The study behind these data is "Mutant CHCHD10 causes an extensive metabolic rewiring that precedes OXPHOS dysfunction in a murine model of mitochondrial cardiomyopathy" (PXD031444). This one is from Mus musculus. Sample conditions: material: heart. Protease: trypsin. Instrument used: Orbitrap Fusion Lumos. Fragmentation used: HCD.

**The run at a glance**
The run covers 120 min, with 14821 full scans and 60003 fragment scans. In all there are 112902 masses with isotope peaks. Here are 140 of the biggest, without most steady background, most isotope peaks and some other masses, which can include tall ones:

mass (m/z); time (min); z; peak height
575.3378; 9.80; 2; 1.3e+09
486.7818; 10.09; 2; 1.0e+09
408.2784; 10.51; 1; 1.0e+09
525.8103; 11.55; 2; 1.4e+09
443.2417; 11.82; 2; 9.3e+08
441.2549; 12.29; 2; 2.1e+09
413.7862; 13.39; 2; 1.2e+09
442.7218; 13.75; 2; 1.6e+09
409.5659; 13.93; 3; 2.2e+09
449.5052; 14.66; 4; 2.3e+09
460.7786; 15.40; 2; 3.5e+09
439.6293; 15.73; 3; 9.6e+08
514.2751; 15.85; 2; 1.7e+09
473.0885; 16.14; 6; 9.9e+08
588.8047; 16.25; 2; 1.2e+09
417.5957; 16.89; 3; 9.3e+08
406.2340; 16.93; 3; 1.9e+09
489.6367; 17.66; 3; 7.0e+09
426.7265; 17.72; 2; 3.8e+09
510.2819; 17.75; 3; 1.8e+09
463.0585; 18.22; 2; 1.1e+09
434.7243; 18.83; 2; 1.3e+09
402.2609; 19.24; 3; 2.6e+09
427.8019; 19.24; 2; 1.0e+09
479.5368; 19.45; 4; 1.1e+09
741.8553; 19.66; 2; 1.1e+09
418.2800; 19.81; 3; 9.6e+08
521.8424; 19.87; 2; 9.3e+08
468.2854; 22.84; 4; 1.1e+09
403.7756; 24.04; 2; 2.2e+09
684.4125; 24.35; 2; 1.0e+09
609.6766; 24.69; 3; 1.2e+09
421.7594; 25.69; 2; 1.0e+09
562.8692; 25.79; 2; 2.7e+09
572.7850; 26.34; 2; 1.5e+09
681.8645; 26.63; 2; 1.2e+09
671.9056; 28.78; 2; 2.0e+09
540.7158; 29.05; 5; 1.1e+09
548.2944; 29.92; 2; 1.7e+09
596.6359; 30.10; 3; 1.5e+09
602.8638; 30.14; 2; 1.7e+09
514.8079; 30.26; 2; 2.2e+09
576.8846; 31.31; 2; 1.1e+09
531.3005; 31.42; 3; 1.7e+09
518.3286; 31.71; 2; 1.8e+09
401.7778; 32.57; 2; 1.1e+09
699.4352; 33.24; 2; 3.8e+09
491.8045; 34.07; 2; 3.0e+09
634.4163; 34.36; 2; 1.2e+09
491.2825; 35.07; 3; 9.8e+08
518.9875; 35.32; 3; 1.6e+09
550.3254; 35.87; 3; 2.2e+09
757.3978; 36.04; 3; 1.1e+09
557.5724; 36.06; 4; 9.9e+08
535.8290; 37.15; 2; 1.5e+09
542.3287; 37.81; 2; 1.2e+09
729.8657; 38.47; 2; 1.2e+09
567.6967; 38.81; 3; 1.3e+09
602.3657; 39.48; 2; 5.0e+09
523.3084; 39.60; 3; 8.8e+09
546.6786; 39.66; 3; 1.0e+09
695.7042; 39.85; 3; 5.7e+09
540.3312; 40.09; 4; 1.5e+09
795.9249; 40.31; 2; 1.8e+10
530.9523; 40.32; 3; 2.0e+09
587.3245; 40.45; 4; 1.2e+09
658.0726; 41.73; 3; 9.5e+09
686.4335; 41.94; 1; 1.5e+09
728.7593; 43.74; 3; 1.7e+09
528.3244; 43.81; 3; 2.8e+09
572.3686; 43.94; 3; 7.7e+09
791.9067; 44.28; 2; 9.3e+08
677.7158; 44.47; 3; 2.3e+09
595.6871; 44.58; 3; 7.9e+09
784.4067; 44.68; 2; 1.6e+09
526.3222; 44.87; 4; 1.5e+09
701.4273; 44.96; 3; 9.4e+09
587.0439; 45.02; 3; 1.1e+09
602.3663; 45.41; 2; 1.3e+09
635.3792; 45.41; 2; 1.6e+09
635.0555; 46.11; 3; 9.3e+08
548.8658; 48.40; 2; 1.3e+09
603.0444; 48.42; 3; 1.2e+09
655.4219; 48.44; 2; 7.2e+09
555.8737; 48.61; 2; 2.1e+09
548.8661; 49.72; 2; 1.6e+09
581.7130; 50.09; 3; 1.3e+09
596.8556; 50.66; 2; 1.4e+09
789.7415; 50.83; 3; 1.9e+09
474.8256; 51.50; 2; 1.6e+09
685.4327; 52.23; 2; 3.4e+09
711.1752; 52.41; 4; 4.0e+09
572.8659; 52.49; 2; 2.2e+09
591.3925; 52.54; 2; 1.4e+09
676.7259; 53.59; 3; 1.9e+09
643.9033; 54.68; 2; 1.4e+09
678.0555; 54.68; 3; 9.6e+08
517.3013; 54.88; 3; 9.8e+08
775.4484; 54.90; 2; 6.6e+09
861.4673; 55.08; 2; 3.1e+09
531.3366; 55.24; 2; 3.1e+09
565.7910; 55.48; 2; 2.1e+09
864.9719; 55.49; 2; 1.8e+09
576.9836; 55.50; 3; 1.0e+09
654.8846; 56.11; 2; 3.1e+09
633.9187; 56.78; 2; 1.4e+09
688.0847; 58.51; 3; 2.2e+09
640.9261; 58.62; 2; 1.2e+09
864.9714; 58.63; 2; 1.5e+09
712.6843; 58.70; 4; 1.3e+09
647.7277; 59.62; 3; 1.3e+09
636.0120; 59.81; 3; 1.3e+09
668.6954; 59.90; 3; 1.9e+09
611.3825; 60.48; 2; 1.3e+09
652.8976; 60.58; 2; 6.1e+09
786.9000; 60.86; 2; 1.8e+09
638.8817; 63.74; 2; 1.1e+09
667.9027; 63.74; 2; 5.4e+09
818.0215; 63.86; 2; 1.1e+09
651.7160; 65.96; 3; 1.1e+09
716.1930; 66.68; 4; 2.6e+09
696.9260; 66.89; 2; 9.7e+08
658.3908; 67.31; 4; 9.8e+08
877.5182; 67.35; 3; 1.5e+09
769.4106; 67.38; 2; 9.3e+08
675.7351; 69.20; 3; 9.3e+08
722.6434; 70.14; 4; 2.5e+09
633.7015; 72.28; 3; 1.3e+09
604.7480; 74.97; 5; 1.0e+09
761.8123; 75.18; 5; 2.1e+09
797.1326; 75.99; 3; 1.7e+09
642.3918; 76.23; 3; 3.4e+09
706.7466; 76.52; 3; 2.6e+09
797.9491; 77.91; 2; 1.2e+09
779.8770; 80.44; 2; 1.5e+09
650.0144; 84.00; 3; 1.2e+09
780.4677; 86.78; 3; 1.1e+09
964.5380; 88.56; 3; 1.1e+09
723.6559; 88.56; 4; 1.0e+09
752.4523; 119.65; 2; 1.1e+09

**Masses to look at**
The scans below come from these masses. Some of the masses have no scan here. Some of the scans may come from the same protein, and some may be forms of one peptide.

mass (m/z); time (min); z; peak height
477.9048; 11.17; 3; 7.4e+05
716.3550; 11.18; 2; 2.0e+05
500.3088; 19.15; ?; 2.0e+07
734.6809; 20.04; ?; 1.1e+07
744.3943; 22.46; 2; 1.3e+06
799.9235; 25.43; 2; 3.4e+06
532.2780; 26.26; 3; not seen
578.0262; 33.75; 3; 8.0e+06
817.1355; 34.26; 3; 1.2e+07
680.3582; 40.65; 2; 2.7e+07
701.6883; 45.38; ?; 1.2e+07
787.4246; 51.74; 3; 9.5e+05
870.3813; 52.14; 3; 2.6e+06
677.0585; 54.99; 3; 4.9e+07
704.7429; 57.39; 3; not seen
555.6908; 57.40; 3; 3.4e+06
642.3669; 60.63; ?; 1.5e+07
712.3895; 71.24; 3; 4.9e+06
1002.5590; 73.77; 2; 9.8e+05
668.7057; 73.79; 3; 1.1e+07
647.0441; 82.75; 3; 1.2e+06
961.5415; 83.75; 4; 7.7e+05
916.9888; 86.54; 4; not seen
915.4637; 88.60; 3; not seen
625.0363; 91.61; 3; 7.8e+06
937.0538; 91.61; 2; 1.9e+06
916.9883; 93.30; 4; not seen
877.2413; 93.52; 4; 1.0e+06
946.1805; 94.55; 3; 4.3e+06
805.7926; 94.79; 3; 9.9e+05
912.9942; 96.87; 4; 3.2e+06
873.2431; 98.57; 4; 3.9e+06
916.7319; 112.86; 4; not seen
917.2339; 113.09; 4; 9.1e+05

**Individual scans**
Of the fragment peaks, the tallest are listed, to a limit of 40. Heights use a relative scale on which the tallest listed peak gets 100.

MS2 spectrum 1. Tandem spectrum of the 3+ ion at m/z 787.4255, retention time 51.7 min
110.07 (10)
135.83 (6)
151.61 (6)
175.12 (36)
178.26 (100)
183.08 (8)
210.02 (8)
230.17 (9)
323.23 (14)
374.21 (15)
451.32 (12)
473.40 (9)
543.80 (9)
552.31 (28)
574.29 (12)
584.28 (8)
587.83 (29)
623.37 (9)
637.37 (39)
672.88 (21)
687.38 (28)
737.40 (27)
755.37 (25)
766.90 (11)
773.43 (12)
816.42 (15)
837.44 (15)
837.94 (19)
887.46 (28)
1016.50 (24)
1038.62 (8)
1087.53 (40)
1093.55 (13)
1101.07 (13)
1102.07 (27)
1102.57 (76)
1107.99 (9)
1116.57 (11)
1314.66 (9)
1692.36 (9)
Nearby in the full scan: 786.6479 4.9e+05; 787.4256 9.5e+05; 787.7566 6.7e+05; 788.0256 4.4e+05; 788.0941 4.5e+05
Proposed peptide: [TMTpro]-TRDLGAQGAVAEAELAEAQR
Confidence: very high, 99%
Alternative assignments: none
From: Laminin subunit alpha-5 (Lama5, Q61001)
Peak assignments:
m/z 1087.53: y10+
m/z 637.37: b10++
m/z 175.12: y1+
m/z 587.83: b9++
m/z 687.38: y6+
m/z 552.31: b8++
m/z 887.46: y8+
m/z 737.40: b12++
m/z 1016.50: y9+
m/z 672.88: b11++
m/z 837.94: b14++ isotope
m/z 374.21: y3+
m/z 837.44: b14++
m/z 816.42: y7+
m/z 574.29: y5+
m/z 543.80: b8-NH3++
m/z 1314.66: y13+

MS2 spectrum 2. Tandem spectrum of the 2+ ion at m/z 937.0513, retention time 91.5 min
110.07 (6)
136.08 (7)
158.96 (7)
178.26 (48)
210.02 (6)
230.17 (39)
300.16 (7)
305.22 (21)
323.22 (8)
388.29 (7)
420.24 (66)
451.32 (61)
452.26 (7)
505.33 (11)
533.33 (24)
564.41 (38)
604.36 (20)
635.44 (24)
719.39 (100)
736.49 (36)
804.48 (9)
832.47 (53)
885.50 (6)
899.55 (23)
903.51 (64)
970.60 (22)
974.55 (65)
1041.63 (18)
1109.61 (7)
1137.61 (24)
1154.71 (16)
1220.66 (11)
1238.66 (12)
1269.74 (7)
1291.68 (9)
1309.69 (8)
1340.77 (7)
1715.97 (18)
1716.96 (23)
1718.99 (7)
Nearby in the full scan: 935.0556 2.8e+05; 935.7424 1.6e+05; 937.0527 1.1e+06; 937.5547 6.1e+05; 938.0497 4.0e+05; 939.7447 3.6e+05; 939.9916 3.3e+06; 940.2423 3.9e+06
Proposed peptide: [TMTpro]-DLADLAAYTALK[TMTpro]
Confidence: very high, 99%
Alternative assignments: none
From: Laminin subunit alpha-5 (Lama5, Q61001)
Peak assignments:
m/z 719.39: b4+
m/z 420.24: b1+
m/z 974.55: b7+
m/z 903.51: b6+
m/z 451.32: y1+
m/z 832.47: b5+
m/z 564.41: y2+
m/z 736.49: y4+
m/z 533.33: b2+
m/z 1137.61: b8+
m/z 635.44: y3+
m/z 899.55: y5+
m/z 970.60: y6+
m/z 305.22: intact tag
m/z 604.36: b3+
m/z 1041.63: y7+
m/z 1154.71: y8+
m/z 1238.66: b9+
m/z 1220.66: b9-H2O+
m/z 505.33: a2+
m/z 804.48: a5+
m/z 1291.68: b10-H2O+
m/z 1309.69: b10+
m/z 136.08: imm(Y)
m/z 1340.77: y10+
m/z 300.16: int LAD
m/z 1269.74: y9+
m/z 1109.61: a8+
m/z 885.50: b6-H2O+

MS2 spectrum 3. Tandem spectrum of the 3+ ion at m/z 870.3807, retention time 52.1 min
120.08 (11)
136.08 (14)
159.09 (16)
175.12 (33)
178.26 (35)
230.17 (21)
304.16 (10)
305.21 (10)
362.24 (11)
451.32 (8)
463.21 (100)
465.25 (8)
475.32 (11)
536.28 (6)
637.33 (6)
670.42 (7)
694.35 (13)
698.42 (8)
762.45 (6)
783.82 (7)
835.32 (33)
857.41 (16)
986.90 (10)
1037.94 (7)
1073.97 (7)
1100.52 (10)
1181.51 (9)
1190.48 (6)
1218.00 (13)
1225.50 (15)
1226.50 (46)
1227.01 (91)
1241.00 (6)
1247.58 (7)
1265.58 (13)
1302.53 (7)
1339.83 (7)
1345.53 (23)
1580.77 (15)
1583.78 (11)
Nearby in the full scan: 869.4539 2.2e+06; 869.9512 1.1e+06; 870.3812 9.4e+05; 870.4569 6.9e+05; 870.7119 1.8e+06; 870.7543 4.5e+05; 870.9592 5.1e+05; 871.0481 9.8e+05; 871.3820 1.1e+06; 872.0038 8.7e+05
Proposed peptide: [TMTpro]-C[Carbamidomethyl]ATGYWGFPNC[Carbamidomethyl]RPC[Carbamidomethyl]DC[Carbamidomethyl]GAR
Confidence: very high, 99%
Alternative assignments: none
From: Laminin subunit alpha-5 (Lama5, Q61001)
Peak assignments:
m/z 463.21: y4+
m/z 175.12: y1+
m/z 835.32: y7+
m/z 1345.53: y11-NH3+
m/z 159.09: imm(W)
m/z 857.41: b5+
m/z 136.08: imm(Y)
m/z 1218.00: b18++
m/z 694.35: b4+
m/z 120.08: imm(F)
m/z 1100.52: b7+
m/z 305.21: intact tag
m/z 986.90: y16++
m/z 465.25: b1+
m/z 1073.97: b15++
m/z 783.82: y13++
m/z 1247.58: b8+
m/z 637.33: b3+
m/z 536.28: b2+

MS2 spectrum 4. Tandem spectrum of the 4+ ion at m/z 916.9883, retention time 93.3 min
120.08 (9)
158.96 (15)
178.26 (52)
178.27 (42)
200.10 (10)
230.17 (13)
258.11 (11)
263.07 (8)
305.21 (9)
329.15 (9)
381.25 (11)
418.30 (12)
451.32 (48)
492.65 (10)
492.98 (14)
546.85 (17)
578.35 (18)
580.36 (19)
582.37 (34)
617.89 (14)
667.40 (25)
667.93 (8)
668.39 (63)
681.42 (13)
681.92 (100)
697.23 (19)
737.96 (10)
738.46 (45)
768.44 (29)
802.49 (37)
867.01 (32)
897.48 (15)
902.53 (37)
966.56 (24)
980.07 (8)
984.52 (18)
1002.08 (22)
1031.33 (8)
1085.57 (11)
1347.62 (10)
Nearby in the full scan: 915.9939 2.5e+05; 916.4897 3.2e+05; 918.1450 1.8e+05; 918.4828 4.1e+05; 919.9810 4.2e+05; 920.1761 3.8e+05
Proposed peptide: [TMTpro]-K[TMTpro]NQLAAQIQEAQAMLAM[Oxidation]DTSETSEK[TMTpro]
Confidence: high, 85%
Alternative assignments: [TMTpro]-K[TMTpro]NQLAAQIQEAQAM[Oxidation]LAMDTSETSEK[TMTpro] [very low, 15%]
The peaks do not settle the modification site.
From: Laminin subunit alpha-5 (Lama5, Q61001)
Peak assignments for the first candidate:
m/z 681.92: b7++
m/z 451.32: y1+
m/z 738.46: b8++
m/z 802.49: b9++
m/z 902.53: b11++
m/z 582.37: b5++
m/z 867.01: b10++
m/z 768.44: y4+
m/z 667.40: y3+
m/z 966.56: b12++
m/z 1002.08: b13++
m/z 580.36: y2+
m/z 984.52: y6+
m/z 546.85: b4++
m/z 897.48: y5+
m/z 617.89: b6++
m/z 258.11: int QE
m/z 1085.57: y7+
m/z 200.10: int AQ
m/z 1347.62: y9+
m/z 329.15: int QEA
m/z 305.21: intact tag
m/z 263.07: int M[Oxidation]D

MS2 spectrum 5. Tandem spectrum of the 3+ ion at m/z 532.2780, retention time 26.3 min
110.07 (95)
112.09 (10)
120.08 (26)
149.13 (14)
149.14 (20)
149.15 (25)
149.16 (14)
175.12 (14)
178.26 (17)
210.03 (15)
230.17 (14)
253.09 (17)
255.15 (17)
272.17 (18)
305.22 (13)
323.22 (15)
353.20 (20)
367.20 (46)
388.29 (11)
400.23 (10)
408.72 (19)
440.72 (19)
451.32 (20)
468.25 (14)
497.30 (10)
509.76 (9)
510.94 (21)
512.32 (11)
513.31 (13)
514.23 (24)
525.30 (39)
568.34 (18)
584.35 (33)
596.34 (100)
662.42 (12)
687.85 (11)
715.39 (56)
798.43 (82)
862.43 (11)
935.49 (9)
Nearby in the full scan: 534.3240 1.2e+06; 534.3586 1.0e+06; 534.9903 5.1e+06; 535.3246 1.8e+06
Proposed peptide: [TMTpro]-GYAHM[Oxidation]MAIQPR
Confidence: very high, 99%
Alternative assignments: none
From: Laminin subunit alpha-5 (Lama5, Q61001)
Peak assignments:
m/z 596.34: b3+
m/z 110.07: imm(H)
m/z 798.43: y7-CH4SO+
m/z 715.39: y6+
m/z 367.20: b4++
m/z 525.30: b2+
m/z 584.35: y5+
m/z 510.94: parent-CH4SO+++
m/z 440.72: b5++
m/z 568.34: a3+
m/z 272.17: y2+
m/z 255.15: y2-NH3+
m/z 175.12: y1+
m/z 305.22: intact tag
m/z 513.31: y4+
m/z 862.43: y7+
m/z 497.30: a2+
m/z 112.09: imm(R-NH3)
m/z 400.23: y3+
m/z 935.49: y8-CH4SO+

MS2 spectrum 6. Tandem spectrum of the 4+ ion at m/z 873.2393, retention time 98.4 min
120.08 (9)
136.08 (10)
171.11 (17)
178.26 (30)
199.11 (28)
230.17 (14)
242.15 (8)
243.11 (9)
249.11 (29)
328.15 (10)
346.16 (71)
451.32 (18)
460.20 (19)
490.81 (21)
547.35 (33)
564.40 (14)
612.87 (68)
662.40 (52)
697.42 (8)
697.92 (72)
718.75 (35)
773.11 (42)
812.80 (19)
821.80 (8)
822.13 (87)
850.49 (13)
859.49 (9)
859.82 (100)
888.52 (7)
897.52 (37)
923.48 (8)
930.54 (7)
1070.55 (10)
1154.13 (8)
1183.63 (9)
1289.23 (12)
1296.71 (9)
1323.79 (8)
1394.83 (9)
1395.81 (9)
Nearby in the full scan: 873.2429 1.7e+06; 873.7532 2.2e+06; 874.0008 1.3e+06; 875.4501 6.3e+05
Proposed peptide: [TMTpro]-K[TMTpro]NEIMVAPDK[TMTpro]DYFLIVIQNPTE
Confidence: high, 90%
Alternative assignments: none
From: Dynein light chain roadblock-type 1 (Dynlrb1, P62627)
Peak assignments:
m/z 859.82: b14+++
m/z 822.13: b13+++
m/z 697.92: b7++
m/z 346.16: y3+
m/z 612.87: b5++
m/z 662.40: b6++
m/z 773.11: b12+++
m/z 897.52: b15+++
m/z 718.75: b11+++
m/z 547.35: b4++
m/z 249.11: y2+
m/z 199.11: int PT
m/z 490.81: b3++
m/z 460.20: y4+
m/z 171.11: int VA
m/z 1289.23: b14++
m/z 328.15: y3-H2O+
m/z 1070.55: int PDK[TMTpro]DYF
m/z 136.08: imm(Y)
m/z 243.11: int QN
m/z 120.08: imm(F)
m/z 1394.83: b7+
m/z 242.15: int IQ
m/z 1323.79: b6+
m/z 923.48: int PDK[TMTpro]DY
m/z 930.54: b16+++

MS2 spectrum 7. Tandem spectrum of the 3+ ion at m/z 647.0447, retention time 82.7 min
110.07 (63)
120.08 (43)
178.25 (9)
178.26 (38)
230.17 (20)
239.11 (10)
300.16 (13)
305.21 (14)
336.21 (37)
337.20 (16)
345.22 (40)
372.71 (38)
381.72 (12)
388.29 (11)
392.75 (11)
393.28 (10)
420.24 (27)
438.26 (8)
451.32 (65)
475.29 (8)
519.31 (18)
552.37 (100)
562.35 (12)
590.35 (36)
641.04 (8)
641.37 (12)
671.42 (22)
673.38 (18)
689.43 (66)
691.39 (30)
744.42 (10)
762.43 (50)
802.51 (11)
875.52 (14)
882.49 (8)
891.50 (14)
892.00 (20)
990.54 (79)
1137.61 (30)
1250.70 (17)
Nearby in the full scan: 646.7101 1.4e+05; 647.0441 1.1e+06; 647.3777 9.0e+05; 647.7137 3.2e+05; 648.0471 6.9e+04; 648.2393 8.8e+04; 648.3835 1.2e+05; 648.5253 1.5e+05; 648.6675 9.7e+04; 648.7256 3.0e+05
Proposed peptide: [TMTpro]-DVATALDFLHTK[TMTpro]
Confidence: very high, 99%
Alternative assignments: none
From: MAP kinase-interacting serine/threonine-protein kinase 1 (Mknk1, O08605)
Peak assignments:
m/z 552.37: y2+
m/z 990.54: b7+
m/z 689.43: y3+
m/z 451.32: y1+
m/z 110.07: imm(H)
m/z 762.43: b5+
m/z 120.08: imm(F)
m/z 345.22: y3++
m/z 336.21: y3-H2O++
m/z 590.35: b3+
m/z 691.39: b4+
m/z 1137.61: b8+
m/z 420.24: b1+
m/z 671.42: y3-H2O+
m/z 673.38: b4-H2O+
m/z 519.31: b2+
m/z 1250.70: b9+
m/z 305.21: intact tag
m/z 875.52: b6+
m/z 300.16: int ALD
m/z 641.37: parent-NH3+++
m/z 562.35: a3+
m/z 802.51: y4+
m/z 392.75: y4-H2O++
m/z 744.42: b5-H2O+
m/z 239.11: int HT
m/z 475.29: y5++
m/z 641.04: parent-H2O+++

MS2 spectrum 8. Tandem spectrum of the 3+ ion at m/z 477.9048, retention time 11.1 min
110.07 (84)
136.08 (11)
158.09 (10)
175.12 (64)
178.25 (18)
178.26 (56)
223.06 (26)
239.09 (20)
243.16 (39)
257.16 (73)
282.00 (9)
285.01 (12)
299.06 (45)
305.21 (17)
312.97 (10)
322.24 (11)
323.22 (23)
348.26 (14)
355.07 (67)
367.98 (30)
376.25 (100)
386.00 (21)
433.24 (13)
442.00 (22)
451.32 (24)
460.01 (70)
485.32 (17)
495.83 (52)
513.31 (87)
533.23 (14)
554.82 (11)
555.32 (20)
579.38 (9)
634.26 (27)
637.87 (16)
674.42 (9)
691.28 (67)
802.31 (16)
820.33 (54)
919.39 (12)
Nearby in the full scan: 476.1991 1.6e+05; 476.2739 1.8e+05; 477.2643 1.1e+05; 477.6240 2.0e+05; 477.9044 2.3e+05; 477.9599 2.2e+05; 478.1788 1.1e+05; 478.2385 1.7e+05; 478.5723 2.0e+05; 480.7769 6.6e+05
Proposed peptide: [TMTpro]-AHVEGPSC[Carbamidomethyl]DR
Confidence: very high, 99%
Alternative assignments: none
From: Laminin subunit alpha-5 (Lama5, Q61001)
Peak assignments:
m/z 376.25: b1+
m/z 513.31: b2+
m/z 110.07: imm(H)
m/z 257.16: b2++
m/z 691.28: y6+
m/z 175.12: y1+
m/z 820.33: y7+
m/z 634.26: y5+
m/z 305.21: intact tag
m/z 485.32: a2+
m/z 802.31: y7-H2O+
m/z 348.26: a1+
m/z 919.39: y8+
m/z 158.09: y1-NH3+

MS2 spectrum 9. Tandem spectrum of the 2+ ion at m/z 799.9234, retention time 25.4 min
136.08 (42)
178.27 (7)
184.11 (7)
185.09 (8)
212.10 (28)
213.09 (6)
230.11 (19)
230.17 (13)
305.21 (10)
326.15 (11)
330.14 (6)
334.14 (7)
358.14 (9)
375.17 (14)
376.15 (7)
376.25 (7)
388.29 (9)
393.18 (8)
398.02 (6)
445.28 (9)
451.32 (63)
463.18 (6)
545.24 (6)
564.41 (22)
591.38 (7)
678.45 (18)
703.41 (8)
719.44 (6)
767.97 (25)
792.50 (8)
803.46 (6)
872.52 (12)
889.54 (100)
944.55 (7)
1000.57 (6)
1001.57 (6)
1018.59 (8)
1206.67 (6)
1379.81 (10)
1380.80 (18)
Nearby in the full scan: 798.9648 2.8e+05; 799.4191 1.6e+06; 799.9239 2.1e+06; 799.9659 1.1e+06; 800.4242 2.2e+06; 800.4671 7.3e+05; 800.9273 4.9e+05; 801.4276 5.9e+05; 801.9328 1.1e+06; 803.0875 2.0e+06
Proposed peptide: QTYSTEPNNLK[TMTpro]
Confidence: very high, 99%
Alternative assignments: none
From: Large ribosomal subunit protein eL28 (Rpl28, P41105)
Peak assignments:
m/z 889.54: y5+
m/z 451.32: y1+
m/z 136.08: imm(Y)
m/z 212.10: b2-H2O+
m/z 564.41: y2+
m/z 230.11: b2+
m/z 678.45: y3+
m/z 375.17: b3-H2O+
m/z 872.52: y5-NH3+
m/z 326.15: int PNN
m/z 305.21: intact tag
m/z 445.28: y5++
m/z 792.50: y4+
m/z 1018.59: y6+
m/z 393.18: b3+
m/z 376.15: b3-NH3+
m/z 1001.57: y6-NH3+
m/z 463.18: b4-NH3+
m/z 1000.57: y6-H2O+
m/z 1206.67: y8+
m/z 213.09: b2-NH3+

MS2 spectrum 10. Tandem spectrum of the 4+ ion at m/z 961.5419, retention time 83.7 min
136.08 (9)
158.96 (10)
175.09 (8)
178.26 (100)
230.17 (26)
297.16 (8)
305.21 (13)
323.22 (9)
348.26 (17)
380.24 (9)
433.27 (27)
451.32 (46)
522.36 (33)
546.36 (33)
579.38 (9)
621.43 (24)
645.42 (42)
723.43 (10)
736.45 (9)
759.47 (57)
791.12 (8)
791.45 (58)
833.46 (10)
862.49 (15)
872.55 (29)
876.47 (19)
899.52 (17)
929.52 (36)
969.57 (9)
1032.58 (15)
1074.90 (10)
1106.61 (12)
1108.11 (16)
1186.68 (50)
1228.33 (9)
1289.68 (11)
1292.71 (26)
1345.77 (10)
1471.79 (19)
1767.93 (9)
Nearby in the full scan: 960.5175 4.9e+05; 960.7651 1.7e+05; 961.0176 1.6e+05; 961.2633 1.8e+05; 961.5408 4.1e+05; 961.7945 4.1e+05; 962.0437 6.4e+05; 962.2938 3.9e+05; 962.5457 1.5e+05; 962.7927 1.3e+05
Proposed peptide: [TMTpro]-QLVNIC[Carbamidomethyl]INPDPEK[TMTpro]RPDIAYVYDVAK[TMTpro]
Confidence: very high, 99%
Alternative assignments: none
From: Serine/threonine-protein kinase Nek7 (Nek7, Q9ES74)
Peak assignments:
m/z 791.45: y15+++
m/z 759.47: b4+
m/z 1186.68: y15++
m/z 451.32: y1+
m/z 645.42: b3+
m/z 546.36: b2+
m/z 522.36: y2+
m/z 872.55: b5+
m/z 433.27: b1+
m/z 1292.71: y17++
m/z 621.43: y3+
m/z 1471.79: b10+
m/z 899.52: y5+
m/z 1032.58: b6+
m/z 305.21: intact tag
m/z 833.46: b16+++
m/z 1074.90: b22+++
m/z 1345.77: y9+
m/z 736.45: y4+
m/z 136.08: imm(Y)

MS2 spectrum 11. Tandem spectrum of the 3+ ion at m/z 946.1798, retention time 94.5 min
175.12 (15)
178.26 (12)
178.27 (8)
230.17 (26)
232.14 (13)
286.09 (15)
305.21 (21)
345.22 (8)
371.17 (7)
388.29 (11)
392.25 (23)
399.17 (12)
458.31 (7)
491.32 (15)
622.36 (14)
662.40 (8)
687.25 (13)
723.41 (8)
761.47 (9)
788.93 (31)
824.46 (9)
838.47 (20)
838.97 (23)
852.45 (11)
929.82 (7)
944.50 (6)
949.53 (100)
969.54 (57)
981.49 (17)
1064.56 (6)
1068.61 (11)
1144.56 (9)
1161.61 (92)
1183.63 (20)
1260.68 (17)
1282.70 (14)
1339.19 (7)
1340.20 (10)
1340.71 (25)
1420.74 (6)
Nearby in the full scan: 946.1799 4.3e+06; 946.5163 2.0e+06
Proposed peptide: [TMTpro]-SVMTEEYK[TMTpro]VPDGMVGFIIGR
Confidence: very high, 99%
Alternative assignments: none
From: Far upstream element-binding protein 1 (Fubp1, Q91WJ8)
Peak assignments:
m/z 949.53: y9+
m/z 1161.61: y11+
m/z 788.93: b8++
m/z 392.25: b1+
m/z 838.97: b9++ isotope
m/z 305.21: intact tag
m/z 838.47: b9++
m/z 1260.68: y12+
m/z 981.49: b6+
m/z 175.12: y1+
m/z 491.32: b2+
m/z 622.36: b3+
m/z 232.14: y2+
m/z 852.45: b5+
m/z 1144.56: b7+
m/z 761.47: y7+
m/z 723.41: b4+
m/z 345.22: y3+
m/z 662.40: y6+
m/z 458.31: y4+
m/z 1064.56: y10+
m/z 944.50: b11++

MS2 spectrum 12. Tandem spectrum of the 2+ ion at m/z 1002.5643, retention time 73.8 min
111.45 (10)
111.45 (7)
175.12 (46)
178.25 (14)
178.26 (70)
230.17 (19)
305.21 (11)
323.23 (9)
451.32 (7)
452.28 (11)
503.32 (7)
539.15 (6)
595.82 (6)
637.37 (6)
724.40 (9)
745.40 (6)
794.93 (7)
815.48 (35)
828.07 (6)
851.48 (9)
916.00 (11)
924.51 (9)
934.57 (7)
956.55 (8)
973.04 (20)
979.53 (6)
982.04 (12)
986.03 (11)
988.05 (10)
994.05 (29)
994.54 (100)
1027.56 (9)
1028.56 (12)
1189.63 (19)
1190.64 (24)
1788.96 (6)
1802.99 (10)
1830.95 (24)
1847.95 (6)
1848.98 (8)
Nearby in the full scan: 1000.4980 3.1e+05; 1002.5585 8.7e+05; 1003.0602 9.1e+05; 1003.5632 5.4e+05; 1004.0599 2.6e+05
Proposed peptide: [TMTpro]-FANSPRPDLWVLER
Confidence: high, 90%
Alternative assignments: none
From: Laminin subunit alpha-5 (Lama5, Q61001)
Peak assignments:
m/z 175.12: y1+
m/z 815.48: y6+
m/z 994.05: parent-NH3++
m/z 1189.63: b8+
m/z 1028.56: y8+ isotope
m/z 305.21: intact tag
m/z 452.28: b1+
m/z 1027.56: y8+
m/z 724.40: b4+
m/z 637.37: b3+

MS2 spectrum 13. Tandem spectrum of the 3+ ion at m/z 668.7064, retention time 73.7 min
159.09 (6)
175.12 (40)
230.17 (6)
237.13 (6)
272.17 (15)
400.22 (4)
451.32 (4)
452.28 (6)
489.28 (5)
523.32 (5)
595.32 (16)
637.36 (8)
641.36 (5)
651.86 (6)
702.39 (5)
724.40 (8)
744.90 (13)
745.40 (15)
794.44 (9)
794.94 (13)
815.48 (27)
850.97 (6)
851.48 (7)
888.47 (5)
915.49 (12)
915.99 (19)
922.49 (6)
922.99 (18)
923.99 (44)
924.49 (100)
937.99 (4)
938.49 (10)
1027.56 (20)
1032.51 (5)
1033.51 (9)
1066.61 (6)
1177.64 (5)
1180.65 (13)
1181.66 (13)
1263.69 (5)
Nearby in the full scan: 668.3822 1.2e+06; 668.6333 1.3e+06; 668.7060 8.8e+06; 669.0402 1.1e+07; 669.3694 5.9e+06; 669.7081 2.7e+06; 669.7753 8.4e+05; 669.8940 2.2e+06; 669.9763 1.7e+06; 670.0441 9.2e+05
The same neutral mass as scan 12, in a different charge state and at about the same time. Shared peaks include that scan's b1+, b3+, b4+, y1+, y6+ and y8+.
Proposed peptide: [TMTpro]-FANSPRPDLWVLER
Confidence: very high, 99%
Alternative assignments: none
From: Laminin subunit alpha-5 (Lama5, Q61001)
Peak assignments:
m/z 175.12: y1+
m/z 815.48: y6+
m/z 1027.56: y8+
m/z 595.32: b8++
m/z 745.40: b10++ isotope
m/z 794.94: b11++ isotope
m/z 744.90: b10++
m/z 794.44: b11++
m/z 637.36: b3+
m/z 724.40: b4+
m/z 851.48: b12++ isotope
m/z 159.09: imm(W)
m/z 651.86: b9++
m/z 452.28: b1+
m/z 850.97: b12++
m/z 702.39: y5+
m/z 1263.69: y10-NH3+
m/z 523.32: b2+
m/z 489.28: b6++
m/z 400.22: y3-NH3+

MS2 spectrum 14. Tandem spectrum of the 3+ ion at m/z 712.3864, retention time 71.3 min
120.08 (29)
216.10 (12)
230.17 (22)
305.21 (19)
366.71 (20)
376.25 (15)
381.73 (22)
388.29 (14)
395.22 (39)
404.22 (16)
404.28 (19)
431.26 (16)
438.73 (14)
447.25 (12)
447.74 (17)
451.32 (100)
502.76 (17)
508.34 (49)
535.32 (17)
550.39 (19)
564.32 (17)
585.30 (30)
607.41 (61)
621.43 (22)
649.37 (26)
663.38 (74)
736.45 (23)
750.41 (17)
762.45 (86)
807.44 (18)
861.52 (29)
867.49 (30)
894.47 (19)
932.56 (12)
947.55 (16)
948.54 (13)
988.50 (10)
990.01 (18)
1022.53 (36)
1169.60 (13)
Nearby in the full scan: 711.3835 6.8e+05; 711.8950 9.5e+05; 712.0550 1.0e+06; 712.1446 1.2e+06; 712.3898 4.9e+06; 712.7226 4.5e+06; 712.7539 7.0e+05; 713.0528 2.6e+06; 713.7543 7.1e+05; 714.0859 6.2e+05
Proposed peptide: [TMTpro]-VMNTGSQFVMEGVK[TMTpro]
Confidence: very high, 99%
Alternative assignments: none
From: Sec1 family domain-containing protein 1 (Scfd1, Q8BRF7)
Peak assignments:
m/z 451.32: y1+
m/z 607.41: y3+
m/z 1022.53: b7+
m/z 867.49: y5+
m/z 120.08: imm(F)
m/z 649.37: b3+
m/z 736.45: y4+
m/z 305.21: intact tag
m/z 550.39: y2+
m/z 404.28: b1+
m/z 894.47: b6+
m/z 807.44: b5+
m/z 535.32: b2+
m/z 750.41: b4+
m/z 1169.60: b8+
m/z 216.10: int NT

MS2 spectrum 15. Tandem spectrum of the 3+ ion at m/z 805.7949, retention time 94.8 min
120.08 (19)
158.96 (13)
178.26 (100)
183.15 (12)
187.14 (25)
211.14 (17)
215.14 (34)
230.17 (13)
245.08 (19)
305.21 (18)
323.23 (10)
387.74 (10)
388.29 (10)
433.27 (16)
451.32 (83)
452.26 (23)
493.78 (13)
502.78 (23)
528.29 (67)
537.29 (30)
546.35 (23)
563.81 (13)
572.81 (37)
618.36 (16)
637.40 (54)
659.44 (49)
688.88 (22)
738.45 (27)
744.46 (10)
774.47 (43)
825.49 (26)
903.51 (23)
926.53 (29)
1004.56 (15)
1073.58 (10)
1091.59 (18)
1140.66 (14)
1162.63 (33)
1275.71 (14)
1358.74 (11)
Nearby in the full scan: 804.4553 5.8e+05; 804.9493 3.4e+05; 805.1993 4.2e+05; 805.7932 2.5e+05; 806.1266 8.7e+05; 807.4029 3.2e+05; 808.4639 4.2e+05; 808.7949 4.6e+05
Proposed peptide: [TMTpro]-QLLDETSAITLTSTWK[TMTpro]
Confidence: very high, 99%
Alternative assignments: none
From: Transcription elongation regulator 1 (Tcerg1, Q8CGF7)
Peak assignments:
m/z 451.32: y1+
m/z 637.40: y2+
m/z 659.44: b3+
m/z 774.47: b4+
m/z 215.14: int IT
m/z 1162.63: b8+
m/z 926.53: y5+
m/z 738.45: y3+
m/z 825.49: y4+
m/z 187.14: int IT-CO
m/z 546.35: b2+
m/z 903.51: b5+
m/z 245.08: int DE
m/z 305.21: intact tag
m/z 1091.59: b7+
m/z 433.27: b1+
m/z 1004.56: b6+
m/z 1140.66: y7+
m/z 1275.71: b9+
m/z 1358.74: b10-H2O+
m/z 1073.58: b7-H2O+

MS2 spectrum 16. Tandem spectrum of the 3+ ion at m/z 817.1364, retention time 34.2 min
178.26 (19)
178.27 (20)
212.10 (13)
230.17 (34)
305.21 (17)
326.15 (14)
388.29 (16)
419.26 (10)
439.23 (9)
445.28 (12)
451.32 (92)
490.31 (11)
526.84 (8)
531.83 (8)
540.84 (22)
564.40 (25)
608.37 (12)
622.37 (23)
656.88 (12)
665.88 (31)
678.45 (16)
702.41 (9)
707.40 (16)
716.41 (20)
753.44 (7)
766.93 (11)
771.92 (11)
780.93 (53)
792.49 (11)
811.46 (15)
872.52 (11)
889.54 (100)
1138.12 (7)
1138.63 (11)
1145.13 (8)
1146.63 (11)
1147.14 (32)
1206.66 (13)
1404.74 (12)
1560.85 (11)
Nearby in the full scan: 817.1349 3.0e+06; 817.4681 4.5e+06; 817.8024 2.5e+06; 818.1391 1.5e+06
Compared with scan 9, this peptide measures about 850.56 Da heavier. The peaks in common include that scan's y1+, y2+, y3+, y4+, y5+, y5++ and y8+.
Proposed peptide: [TMTpro]-NK[TMTpro]QTYSTEPNNLK[TMTpro]
Confidence: very high, 99%
Alternative assignments: none
From: Large ribosomal subunit protein eL28 (Rpl28, P41105)
Peak assignments:
m/z 889.54: y5+
m/z 451.32: y1+
m/z 780.93: b8++
m/z 665.88: b6++
m/z 564.40: y2+
m/z 622.37: b5++
m/z 540.84: b4++
m/z 716.41: b7++
m/z 305.21: intact tag
m/z 678.45: y3+
m/z 707.40: b7-H2O++
m/z 811.46: parent-NH3+++
m/z 326.15: int PNN
m/z 1206.66: y8+
m/z 212.10: int PN
m/z 445.28: y5++
m/z 656.88: b6-H2O++
m/z 1560.85: b8+
m/z 490.31: b3++
m/z 872.52: y5-NH3+
m/z 792.49: y4+
m/z 771.92: b8-H2O++
m/z 419.26: b1+
m/z 439.23: int PNNL
m/z 531.83: b4-H2O++

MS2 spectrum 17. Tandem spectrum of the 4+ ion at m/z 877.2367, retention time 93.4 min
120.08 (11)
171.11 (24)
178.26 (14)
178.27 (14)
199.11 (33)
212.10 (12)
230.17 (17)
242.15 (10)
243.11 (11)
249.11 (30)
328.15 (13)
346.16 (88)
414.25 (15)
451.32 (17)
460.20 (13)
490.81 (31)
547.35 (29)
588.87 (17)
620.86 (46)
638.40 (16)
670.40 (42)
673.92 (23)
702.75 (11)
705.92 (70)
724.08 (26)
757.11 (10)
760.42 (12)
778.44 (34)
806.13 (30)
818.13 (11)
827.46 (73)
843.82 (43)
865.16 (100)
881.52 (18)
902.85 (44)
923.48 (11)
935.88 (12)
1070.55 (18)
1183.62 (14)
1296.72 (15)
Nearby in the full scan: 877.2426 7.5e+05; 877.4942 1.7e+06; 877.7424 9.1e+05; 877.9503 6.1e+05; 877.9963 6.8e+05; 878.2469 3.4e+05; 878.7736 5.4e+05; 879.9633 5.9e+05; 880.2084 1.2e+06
Relative to scan 6, the neutral mass is about 15.99 Da heavier. Recurring here: scan 6's b3++, b4++, y2+, y3+ and y4+. Moved by the same mass, divided by the ion's charge: scan 6's b5++ to 620.86, b6++ to 670.40, b7++ to 705.92, b11+++ to 724.08, b12+++ to 778.44.
Proposed peptide: [TMTpro]-K[TMTpro]NEIM[Oxidation]VAPDK[TMTpro]DYFLIVIQNPTE
Confidence: high, 90%
Alternative assignments: none
From: Dynein light chain roadblock-type 1 (Dynlrb1, P62627)
Peak assignments:
m/z 865.16: b14+++
m/z 346.16: y3+
m/z 827.46: b13+++
m/z 705.92: b7++
m/z 620.86: b5++
m/z 902.85: b15+++
m/z 670.40: b6++
m/z 778.44: b12+++
m/z 199.11: int PT
m/z 490.81: b3++
m/z 249.11: y2+
m/z 547.35: b4++
m/z 724.08: b11+++
m/z 171.11: int VA
m/z 1070.55: int PDK[TMTpro]DYF
m/z 328.15: y3-H2O+
m/z 460.20: y4+
m/z 212.10: int NP
m/z 760.42: int PDK[TMTpro]D
m/z 935.88: b16+++
m/z 120.08: imm(F)
m/z 923.48: int PDK[TMTpro]DY
m/z 243.11: int QN
m/z 242.15: int IQ

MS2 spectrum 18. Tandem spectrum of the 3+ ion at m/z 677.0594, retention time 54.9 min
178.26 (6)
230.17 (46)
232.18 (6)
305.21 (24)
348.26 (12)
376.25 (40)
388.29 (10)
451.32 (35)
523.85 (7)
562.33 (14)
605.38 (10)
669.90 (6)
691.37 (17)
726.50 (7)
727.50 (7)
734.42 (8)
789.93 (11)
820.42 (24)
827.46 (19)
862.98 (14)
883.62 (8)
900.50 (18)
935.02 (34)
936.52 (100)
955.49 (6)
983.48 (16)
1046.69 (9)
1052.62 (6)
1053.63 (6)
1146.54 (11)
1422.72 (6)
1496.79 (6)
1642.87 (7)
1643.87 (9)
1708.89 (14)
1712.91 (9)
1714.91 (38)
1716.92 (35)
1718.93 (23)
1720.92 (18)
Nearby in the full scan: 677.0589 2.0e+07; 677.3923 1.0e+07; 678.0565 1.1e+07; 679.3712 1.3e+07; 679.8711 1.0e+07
Proposed peptide: [TMTpro]-AWEEYYK[TMTpro]K[TMTpro]
Confidence: very high, 99%
Alternative assignments: none
From: Far upstream element-binding protein 1 (Fubp1, Q91WJ8) (or a close relative)
Peak assignments:
m/z 376.25: b1+
m/z 451.32: y1+
m/z 305.21: intact tag
m/z 820.42: b4+
m/z 827.46: y7++
m/z 691.37: b3+
m/z 983.48: b5+
m/z 562.33: b2+
m/z 348.26: a1+
m/z 1146.54: b6+
m/z 789.93: b7++
m/z 605.38: y4++
m/z 1046.69: y3+
m/z 883.62: y2+
m/z 734.42: y6++
m/z 523.85: y3++
m/z 955.49: a5+
m/z 669.90: y5++

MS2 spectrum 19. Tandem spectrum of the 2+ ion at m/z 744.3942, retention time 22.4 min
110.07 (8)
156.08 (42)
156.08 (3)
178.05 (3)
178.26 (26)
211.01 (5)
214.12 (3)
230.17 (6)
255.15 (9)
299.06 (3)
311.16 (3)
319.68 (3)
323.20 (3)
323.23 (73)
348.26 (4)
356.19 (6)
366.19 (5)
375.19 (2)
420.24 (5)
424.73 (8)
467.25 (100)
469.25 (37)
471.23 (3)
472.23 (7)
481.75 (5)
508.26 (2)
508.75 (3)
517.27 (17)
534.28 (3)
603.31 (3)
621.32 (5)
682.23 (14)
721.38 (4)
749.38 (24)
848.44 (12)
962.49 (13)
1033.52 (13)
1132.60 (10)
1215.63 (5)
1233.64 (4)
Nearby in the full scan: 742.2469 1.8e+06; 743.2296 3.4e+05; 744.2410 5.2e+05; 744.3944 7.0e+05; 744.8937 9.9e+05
Proposed peptide: unassigned

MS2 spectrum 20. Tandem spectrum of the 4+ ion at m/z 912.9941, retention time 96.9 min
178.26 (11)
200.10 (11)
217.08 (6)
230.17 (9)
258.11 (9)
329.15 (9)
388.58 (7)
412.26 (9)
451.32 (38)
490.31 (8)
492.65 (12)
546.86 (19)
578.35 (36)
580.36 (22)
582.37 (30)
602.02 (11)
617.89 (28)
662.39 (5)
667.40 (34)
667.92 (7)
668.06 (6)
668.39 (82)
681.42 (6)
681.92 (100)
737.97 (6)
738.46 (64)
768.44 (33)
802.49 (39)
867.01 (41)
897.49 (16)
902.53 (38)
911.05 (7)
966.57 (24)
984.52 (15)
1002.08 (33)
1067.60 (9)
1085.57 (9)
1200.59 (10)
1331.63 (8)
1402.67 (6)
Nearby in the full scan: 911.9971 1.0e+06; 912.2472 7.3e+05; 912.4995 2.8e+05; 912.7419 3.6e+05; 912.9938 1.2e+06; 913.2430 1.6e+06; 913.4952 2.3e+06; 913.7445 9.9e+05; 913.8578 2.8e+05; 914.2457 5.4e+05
Against scan 4, this peptide measures about 15.98 Da lighter. The peaks in common include that scan's b13++, y1+, y2+, y3+, y4+, y5+, y6+ and y7+. Shifted by that mass: that scan's y9+ to 1331.63.
Proposed peptide: [TMTpro]-K[TMTpro]NQLAAQIQEAQAMLAMDTSETSEK[TMTpro]
Confidence: very high, 99%
Alternative assignments: none
From: Laminin subunit alpha-5 (Lama5, Q61001)
Peak assignments:
m/z 681.92: b7++
m/z 738.46: b8++
m/z 867.01: b10++
m/z 802.49: b9++
m/z 451.32: y1+
m/z 902.53: b11++
m/z 667.40: y3+
m/z 768.44: y4+
m/z 1002.08: b13++
m/z 582.37: b5++
m/z 617.89: b6++
m/z 966.57: b12++
m/z 580.36: y2+
m/z 546.86: b4++
m/z 897.49: y5+
m/z 984.52: y6+
m/z 200.10: int AQ
m/z 1200.59: y8+
m/z 1085.57: y7+
m/z 1067.60: b14++
m/z 258.11: int QE
m/z 329.15: int QEA
m/z 1331.63: y9+
m/z 490.31: b3++
m/z 217.08: int DT
m/z 1402.67: y10+

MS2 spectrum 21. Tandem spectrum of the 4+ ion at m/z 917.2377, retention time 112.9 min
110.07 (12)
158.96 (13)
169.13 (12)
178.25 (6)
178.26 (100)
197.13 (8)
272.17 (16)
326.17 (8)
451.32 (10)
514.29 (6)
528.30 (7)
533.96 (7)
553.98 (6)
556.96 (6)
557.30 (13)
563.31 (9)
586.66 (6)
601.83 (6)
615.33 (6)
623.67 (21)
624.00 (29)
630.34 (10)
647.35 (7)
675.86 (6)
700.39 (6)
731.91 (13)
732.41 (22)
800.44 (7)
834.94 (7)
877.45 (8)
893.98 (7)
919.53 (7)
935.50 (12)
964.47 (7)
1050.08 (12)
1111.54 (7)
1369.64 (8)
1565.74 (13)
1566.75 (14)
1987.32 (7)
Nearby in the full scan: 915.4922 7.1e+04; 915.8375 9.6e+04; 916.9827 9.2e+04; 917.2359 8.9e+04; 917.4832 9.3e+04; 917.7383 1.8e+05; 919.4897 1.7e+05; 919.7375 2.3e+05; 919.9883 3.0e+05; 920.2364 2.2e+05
Proposed peptide: [TMTpro]-LTAEQAHFFLHSVTLVPVEEFSTEFVEPR with an M+2 precursor
Confidence: high, 90%
Alternative assignments: none
From: Laminin subunit alpha-5 (Lama5, Q61001)
Peak assignments:
m/z 732.41: b10++ isotope
m/z 272.17: y2+
m/z 1566.75: y13+ isotope
m/z 731.91: b10++
m/z 1565.74: y13+
m/z 935.50: b14-NH3++
m/z 1050.08: b16++
m/z 110.07: imm(H)
m/z 326.17: int PVE
m/z 877.45: y7+
m/z 1369.64: y11+
m/z 1111.54: y9+
m/z 800.44: b11++
m/z 964.47: y8+
m/z 647.35: y5+
m/z 834.94: b12-H2O++
m/z 533.96: b11+++
m/z 528.30: b7++
m/z 700.39: b16+++
m/z 601.83: b8++

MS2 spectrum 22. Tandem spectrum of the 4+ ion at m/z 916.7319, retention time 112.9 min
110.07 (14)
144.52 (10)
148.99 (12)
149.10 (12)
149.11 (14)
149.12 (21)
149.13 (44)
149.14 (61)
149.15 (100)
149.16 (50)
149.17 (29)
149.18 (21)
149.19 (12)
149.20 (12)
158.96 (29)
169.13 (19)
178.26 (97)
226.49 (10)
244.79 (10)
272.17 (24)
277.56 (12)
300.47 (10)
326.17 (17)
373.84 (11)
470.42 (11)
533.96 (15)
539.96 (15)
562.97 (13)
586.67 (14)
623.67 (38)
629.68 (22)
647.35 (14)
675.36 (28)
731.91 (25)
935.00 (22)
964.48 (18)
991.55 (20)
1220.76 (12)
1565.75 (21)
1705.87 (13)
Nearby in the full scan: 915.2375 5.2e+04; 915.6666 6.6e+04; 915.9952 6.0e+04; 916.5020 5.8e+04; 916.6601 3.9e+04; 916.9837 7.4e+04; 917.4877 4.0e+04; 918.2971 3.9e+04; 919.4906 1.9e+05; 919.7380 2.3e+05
Proposed peptide: [TMTpro]-LTAEQAHFFLHSVTLVPVEEFSTEFVEPR
Confidence: moderate, 75%
Alternative assignments: none
From: Laminin subunit alpha-5 (Lama5, Q61001), if the peptide is right
Peak assignments:
m/z 675.36: b9++
m/z 731.91: b10++
m/z 272.17: y2+
m/z 935.00: b14-H2O++
m/z 629.68: b14+++
m/z 1565.75: y13+
m/z 991.55: b15-H2O++
m/z 964.48: y8+
m/z 326.17: int PVE
m/z 533.96: b11+++
m/z 647.35: y5+
m/z 110.07: imm(H)
m/z 562.97: b12+++

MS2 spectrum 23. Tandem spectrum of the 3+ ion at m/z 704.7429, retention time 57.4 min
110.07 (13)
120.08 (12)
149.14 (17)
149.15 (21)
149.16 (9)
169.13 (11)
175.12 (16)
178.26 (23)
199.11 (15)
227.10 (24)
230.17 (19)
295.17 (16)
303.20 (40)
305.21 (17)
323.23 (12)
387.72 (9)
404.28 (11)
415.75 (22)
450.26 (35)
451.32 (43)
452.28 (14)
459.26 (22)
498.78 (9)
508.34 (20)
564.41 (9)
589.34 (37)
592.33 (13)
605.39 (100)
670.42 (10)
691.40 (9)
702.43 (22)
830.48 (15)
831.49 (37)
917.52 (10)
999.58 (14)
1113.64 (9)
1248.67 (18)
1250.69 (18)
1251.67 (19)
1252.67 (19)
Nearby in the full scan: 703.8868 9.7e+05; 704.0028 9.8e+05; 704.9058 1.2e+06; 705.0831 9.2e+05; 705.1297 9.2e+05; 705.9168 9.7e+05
Proposed peptide: [TMTpro]-FHIQSPVPAPEPGK[TMTpro]
Confidence: very high, 99%
Alternative assignments: none
From: Laminin subunit alpha-5 (Lama5, Q61001)
Peak assignments:
m/z 605.39: y3+
m/z 451.32: y1+
m/z 303.20: y3++
m/z 831.49: y5+
m/z 589.34: b2+
m/z 450.26: b5-H2O++
m/z 227.10: int PE
m/z 415.75: b4++
m/z 702.43: b3+
m/z 459.26: b5++
m/z 508.34: y2+
m/z 305.21: intact tag
m/z 295.17: b2++
m/z 199.11: int PE-CO
m/z 830.48: b4+
m/z 999.58: y7+
m/z 452.28: b1+
m/z 110.07: imm(H)
m/z 120.08: imm(F)
m/z 917.52: b5+
m/z 1113.64: b7+
m/z 498.78: b6-H2O++

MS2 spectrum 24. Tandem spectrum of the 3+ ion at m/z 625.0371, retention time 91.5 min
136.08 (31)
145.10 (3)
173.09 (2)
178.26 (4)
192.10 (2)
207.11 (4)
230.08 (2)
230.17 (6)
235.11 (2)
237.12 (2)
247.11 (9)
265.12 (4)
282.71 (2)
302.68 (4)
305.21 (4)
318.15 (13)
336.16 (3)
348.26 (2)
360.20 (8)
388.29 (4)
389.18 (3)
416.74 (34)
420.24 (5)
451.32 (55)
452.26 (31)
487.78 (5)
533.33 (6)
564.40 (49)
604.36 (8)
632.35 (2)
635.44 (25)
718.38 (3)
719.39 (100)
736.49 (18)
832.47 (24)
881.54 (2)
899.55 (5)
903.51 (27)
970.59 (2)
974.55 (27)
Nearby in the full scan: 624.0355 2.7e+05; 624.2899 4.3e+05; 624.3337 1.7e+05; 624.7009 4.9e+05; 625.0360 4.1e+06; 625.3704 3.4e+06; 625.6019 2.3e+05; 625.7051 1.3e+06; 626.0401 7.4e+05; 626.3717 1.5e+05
The same neutral mass as scan 2, in a different charge state and at about the same time. Shared peaks include scan 2's b6+, b7+, y1+, y2+, y3+, y4+, y5+ and y6+.
Proposed peptide: [TMTpro]-DLADLAAYTALK[TMTpro]
Confidence: very high, 99%
Alternative assignments: none
From: Laminin subunit alpha-5 (Lama5, Q61001)
Peak assignments:
m/z 719.39: b4+
m/z 451.32: y1+
m/z 564.40: y2+
m/z 136.08: imm(Y)
m/z 903.51: b6+
m/z 974.55: b7+
m/z 635.44: y3+
m/z 832.47: b5+
m/z 736.49: y4+
m/z 318.15: int AYT-H2O
m/z 247.11: int YT-H2O
m/z 604.36: b3+
m/z 533.33: b2+
m/z 420.24: b1+
m/z 899.55: y5+
m/z 305.21: intact tag
m/z 207.11: int AY-CO
m/z 265.12: int YT
m/z 336.16: int AYT
m/z 145.10: int TA-CO
m/z 237.12: int YT-CO
m/z 173.09: int TA
m/z 881.54: y5-H2O+
m/z 235.11: int AY
m/z 282.71: y2++
m/z 970.59: y6+

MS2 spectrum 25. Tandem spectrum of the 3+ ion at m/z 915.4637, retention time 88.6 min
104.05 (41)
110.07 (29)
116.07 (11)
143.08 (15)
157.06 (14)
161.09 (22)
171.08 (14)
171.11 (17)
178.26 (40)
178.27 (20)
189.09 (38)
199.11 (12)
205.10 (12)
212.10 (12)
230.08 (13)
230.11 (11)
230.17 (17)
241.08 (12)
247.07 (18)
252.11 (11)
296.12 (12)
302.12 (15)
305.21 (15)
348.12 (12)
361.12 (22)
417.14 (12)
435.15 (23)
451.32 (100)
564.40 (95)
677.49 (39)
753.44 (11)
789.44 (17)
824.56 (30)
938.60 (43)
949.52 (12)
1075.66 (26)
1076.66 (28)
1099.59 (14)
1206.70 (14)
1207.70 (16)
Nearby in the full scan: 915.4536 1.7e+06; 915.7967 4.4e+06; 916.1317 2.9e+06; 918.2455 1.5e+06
Proposed peptide: STMDNPTTTQYANLMHNFILK[TMTpro]
Confidence: high, 90%
Alternative assignments: none
From: Dynein light chain roadblock-type 1 (Dynlrb1, P62627)
Peak assignments:
m/z 451.32: y1+
m/z 564.40: y2+
m/z 938.60: y5+
m/z 104.05: imm(M)
m/z 677.49: y3+
m/z 189.09: b2+
m/z 824.56: y4+
m/z 110.07: imm(H)
m/z 1076.66: y6+ isotope
m/z 1075.66: y6+
m/z 435.15: b4+
m/z 361.12: int MDN
m/z 161.09: a2+
m/z 247.07: int MD
m/z 171.11: int PT-CO
m/z 1207.70: y7+ isotope
m/z 305.21: intact tag
m/z 302.12: b3-H2O+
m/z 171.08: b2-H2O+
m/z 1206.70: y7+
m/z 230.08: int DN
m/z 199.11: int PT
m/z 212.10: int NP
m/z 417.14: b4-H2O+
m/z 348.12: int TMD
m/z 252.11: int HN
m/z 230.11: int TQ

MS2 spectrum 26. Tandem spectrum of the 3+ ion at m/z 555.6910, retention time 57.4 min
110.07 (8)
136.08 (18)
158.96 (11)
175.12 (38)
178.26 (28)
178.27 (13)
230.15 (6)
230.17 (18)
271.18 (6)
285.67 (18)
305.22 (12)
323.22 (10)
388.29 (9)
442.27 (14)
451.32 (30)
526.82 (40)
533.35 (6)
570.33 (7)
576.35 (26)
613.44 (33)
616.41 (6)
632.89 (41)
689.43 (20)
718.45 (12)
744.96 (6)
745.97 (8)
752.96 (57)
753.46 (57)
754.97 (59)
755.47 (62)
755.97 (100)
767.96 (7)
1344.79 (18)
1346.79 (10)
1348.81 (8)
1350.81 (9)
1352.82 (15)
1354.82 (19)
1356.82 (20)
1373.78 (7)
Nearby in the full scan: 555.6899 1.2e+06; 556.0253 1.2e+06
Proposed peptide: [TMTpro]-EK[TMTpro]ADVLLLR
Confidence: very high, 99%
Alternative assignments: none
From: Serine/threonine-protein kinase TNNI3K (Tnni3k, Q5GIG6)
Peak assignments:
m/z 632.89: b6++
m/z 526.82: b4++
m/z 175.12: y1+
m/z 613.44: y5+
m/z 576.35: b5++
m/z 689.43: b7++
m/z 305.22: intact tag
m/z 271.18: y2-NH3+
m/z 616.41: y8++

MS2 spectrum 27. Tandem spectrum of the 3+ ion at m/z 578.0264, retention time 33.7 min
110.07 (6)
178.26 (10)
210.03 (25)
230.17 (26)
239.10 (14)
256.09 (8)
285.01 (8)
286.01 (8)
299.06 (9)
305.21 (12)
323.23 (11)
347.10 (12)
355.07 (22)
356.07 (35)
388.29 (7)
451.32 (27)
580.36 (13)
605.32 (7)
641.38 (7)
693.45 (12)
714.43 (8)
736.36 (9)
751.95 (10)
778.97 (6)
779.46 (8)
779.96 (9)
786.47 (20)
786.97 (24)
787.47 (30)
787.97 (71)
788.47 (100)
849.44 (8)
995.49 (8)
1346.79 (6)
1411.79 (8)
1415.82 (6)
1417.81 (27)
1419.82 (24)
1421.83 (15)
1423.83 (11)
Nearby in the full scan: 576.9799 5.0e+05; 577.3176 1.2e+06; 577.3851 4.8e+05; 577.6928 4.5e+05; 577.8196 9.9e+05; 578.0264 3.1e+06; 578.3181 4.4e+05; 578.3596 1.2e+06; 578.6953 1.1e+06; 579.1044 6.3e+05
Proposed peptide: [TMTpro]-NGEMIK[TMTpro]K[TMTpro]
Confidence: high, 90%
Alternative assignments: none
From: Far upstream element-binding protein 1 (Fubp1, Q91WJ8)
Peak assignments:
m/z 451.32: y1+
m/z 305.21: intact tag
m/z 736.36: b4+
m/z 849.44: b5+
m/z 641.38: b6++
m/z 605.32: b3+

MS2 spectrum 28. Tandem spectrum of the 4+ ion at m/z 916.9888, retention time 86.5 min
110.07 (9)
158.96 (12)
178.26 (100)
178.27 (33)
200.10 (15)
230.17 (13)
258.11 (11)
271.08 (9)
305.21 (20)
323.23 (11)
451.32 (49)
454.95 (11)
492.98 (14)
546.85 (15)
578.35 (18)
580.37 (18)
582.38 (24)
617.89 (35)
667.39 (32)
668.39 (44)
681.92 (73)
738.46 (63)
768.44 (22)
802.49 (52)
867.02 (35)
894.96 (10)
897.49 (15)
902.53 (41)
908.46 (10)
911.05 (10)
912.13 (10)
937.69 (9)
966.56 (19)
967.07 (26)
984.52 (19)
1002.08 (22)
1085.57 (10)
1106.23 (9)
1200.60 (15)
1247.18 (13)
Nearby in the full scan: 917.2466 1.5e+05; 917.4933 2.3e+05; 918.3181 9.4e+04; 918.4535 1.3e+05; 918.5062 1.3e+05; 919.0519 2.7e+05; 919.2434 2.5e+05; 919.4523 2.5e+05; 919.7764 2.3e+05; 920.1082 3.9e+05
Same precursor as scan 4, but 7 min earlier. A modification may sit on another residue here, which would move the fragments between the two sites. Shared peaks include scan 4's b13++, y1+, y2+, y3+, y4+, y5+, y6+ and y7+.
Proposed peptide: [TMTpro]-K[TMTpro]NQLAAQIQEAQAM[Oxidation]LAMDTSETSEK[TMTpro]
Confidence: low, 50%
Alternative assignments: [TMTpro]-K[TMTpro]NQLAAQIQEAQAMLAM[Oxidation]DTSETSEK[TMTpro] [low, 50%]
The peaks do not settle the modification site.
From: Laminin subunit alpha-5 (Lama5, Q61001)
Peak assignments for the first candidate:
m/z 681.92: b7++
m/z 738.46: b8++
m/z 802.49: b9++
m/z 451.32: y1+
m/z 902.53: b11++
m/z 617.89: b6++
m/z 867.02: b10++
m/z 667.39: y3+
m/z 967.07: b12++ isotope
m/z 582.38: b5++
m/z 1002.08: b13++
m/z 768.44: y4+
m/z 305.21: intact tag
m/z 966.56: b12++
m/z 984.52: y6+
m/z 580.37: y2+
m/z 546.85: b4++
m/z 897.49: y5+
m/z 1200.60: y8+
m/z 200.10: int AQ
m/z 258.11: int QE
m/z 1085.57: y7+

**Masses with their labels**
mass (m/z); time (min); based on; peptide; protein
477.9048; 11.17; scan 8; [TMTpro]-AHVEGPSC[Carbamidomethyl]DR; Lama5
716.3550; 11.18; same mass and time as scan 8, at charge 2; [TMTpro]-AHVEGPSC[Carbamidomethyl]DR; Lama5
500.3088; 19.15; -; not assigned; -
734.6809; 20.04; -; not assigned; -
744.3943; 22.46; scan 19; not assigned; -
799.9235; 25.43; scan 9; QTYSTEPNNLK[TMTpro]; Rpl28
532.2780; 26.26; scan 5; [TMTpro]-GYAHM[Oxidation]MAIQPR; Lama5
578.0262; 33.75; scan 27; [TMTpro]-NGEMIK[TMTpro]K[TMTpro]; Fubp1
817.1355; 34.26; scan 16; [TMTpro]-NK[TMTpro]QTYSTEPNNLK[TMTpro]; Rpl28
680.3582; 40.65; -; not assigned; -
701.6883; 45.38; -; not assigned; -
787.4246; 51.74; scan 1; [TMTpro]-TRDLGAQGAVAEAELAEAQR; Lama5
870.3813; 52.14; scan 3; [TMTpro]-C[Carbamidomethyl]ATGYWGFPNC[Carbamidomethyl]RPC[Carbamidomethyl]DC[Carbamidomethyl]GAR; Lama5
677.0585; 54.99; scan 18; [TMTpro]-AWEEYYK[TMTpro]K[TMTpro]; Fubp1 (or a close relative)
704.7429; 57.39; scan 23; [TMTpro]-FHIQSPVPAPEPGK[TMTpro]; Lama5
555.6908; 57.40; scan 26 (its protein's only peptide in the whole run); [TMTpro]-EK[TMTpro]ADVLLLR; Tnni3k (rests on one peptide)
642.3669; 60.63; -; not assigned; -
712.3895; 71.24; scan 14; [TMTpro]-VMNTGSQFVMEGVK[TMTpro]; Scfd1
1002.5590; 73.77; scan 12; [TMTpro]-FANSPRPDLWVLER; Lama5
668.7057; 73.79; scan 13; [TMTpro]-FANSPRPDLWVLER; Lama5
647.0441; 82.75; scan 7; [TMTpro]-DVATALDFLHTK[TMTpro]; Mknk1
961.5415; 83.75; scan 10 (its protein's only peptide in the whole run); [TMTpro]-QLVNIC[Carbamidomethyl]INPDPEK[TMTpro]RPDIAYVYDVAK[TMTpro]; Nek7 (rests on one peptide)
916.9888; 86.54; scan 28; [TMTpro]-K[TMTpro]NQLAAQIQEAQAM[Oxidation]LAMDTSETSEK[TMTpro] (site uncertain); Lama5
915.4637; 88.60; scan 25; STMDNPTTTQYANLMHNFILK[TMTpro]; Dynlrb1
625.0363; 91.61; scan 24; [TMTpro]-DLADLAAYTALK[TMTpro]; Lama5
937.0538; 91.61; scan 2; [TMTpro]-DLADLAAYTALK[TMTpro]; Lama5
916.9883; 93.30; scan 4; [TMTpro]-K[TMTpro]NQLAAQIQEAQAMLAM[Oxidation]DTSETSEK[TMTpro] (site uncertain); Lama5
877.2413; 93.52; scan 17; [TMTpro]-K[TMTpro]NEIM[Oxidation]VAPDK[TMTpro]DYFLIVIQNPTE; Dynlrb1
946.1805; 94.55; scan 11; [TMTpro]-SVMTEEYK[TMTpro]VPDGMVGFIIGR; Fubp1
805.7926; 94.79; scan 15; [TMTpro]-QLLDETSAITLTSTWK[TMTpro]; Tcerg1
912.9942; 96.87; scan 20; [TMTpro]-K[TMTpro]NQLAAQIQEAQAMLAMDTSETSEK[TMTpro]; Lama5
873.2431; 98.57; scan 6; [TMTpro]-K[TMTpro]NEIMVAPDK[TMTpro]DYFLIVIQNPTE; Dynlrb1
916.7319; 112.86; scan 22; [TMTpro]-LTAEQAHFFLHSVTLVPVEEFSTEFVEPR (uncertain); Lama5, if the peptide is right
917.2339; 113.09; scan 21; [TMTpro]-LTAEQAHFFLHSVTLVPVEEFSTEFVEPR with an M+2 precursor; Lama5

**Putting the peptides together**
- Scans 1, 2, 3, 4, 5, 8, 12, 13, 20, 21, 23, 24 and 28: 9 peptides of Laminin subunit alpha-5 (Lama5, Q61001). These scans cover residues 166-179, 754-763, 910-920, 1180-1208, 1476-1494, 2330-2349, 2606-2630 and 2754-2779 of its 3718 residues. Scan 22 may belong here too.
- Scans 6, 17 and 25: 2 peptides of Dynein light chain roadblock-type 1 (Dynlrb1, P62627). These scans cover residues 32-52 and 75-96 of its 96 residues.
- Scans 9 and 16: 2 peptides of Large ribosomal subunit protein eL28 (Rpl28, P41105). These scans cover residues 21-33 of its 137 residues.
- Scans 11, 18 and 27: 3 peptides of Far upstream element-binding protein 1 (Fubp1, Q91WJ8). These scans cover residues 95-114, 290-296 and 581-588 of its 651 residues. 1 of the peptides could also come from a close relative.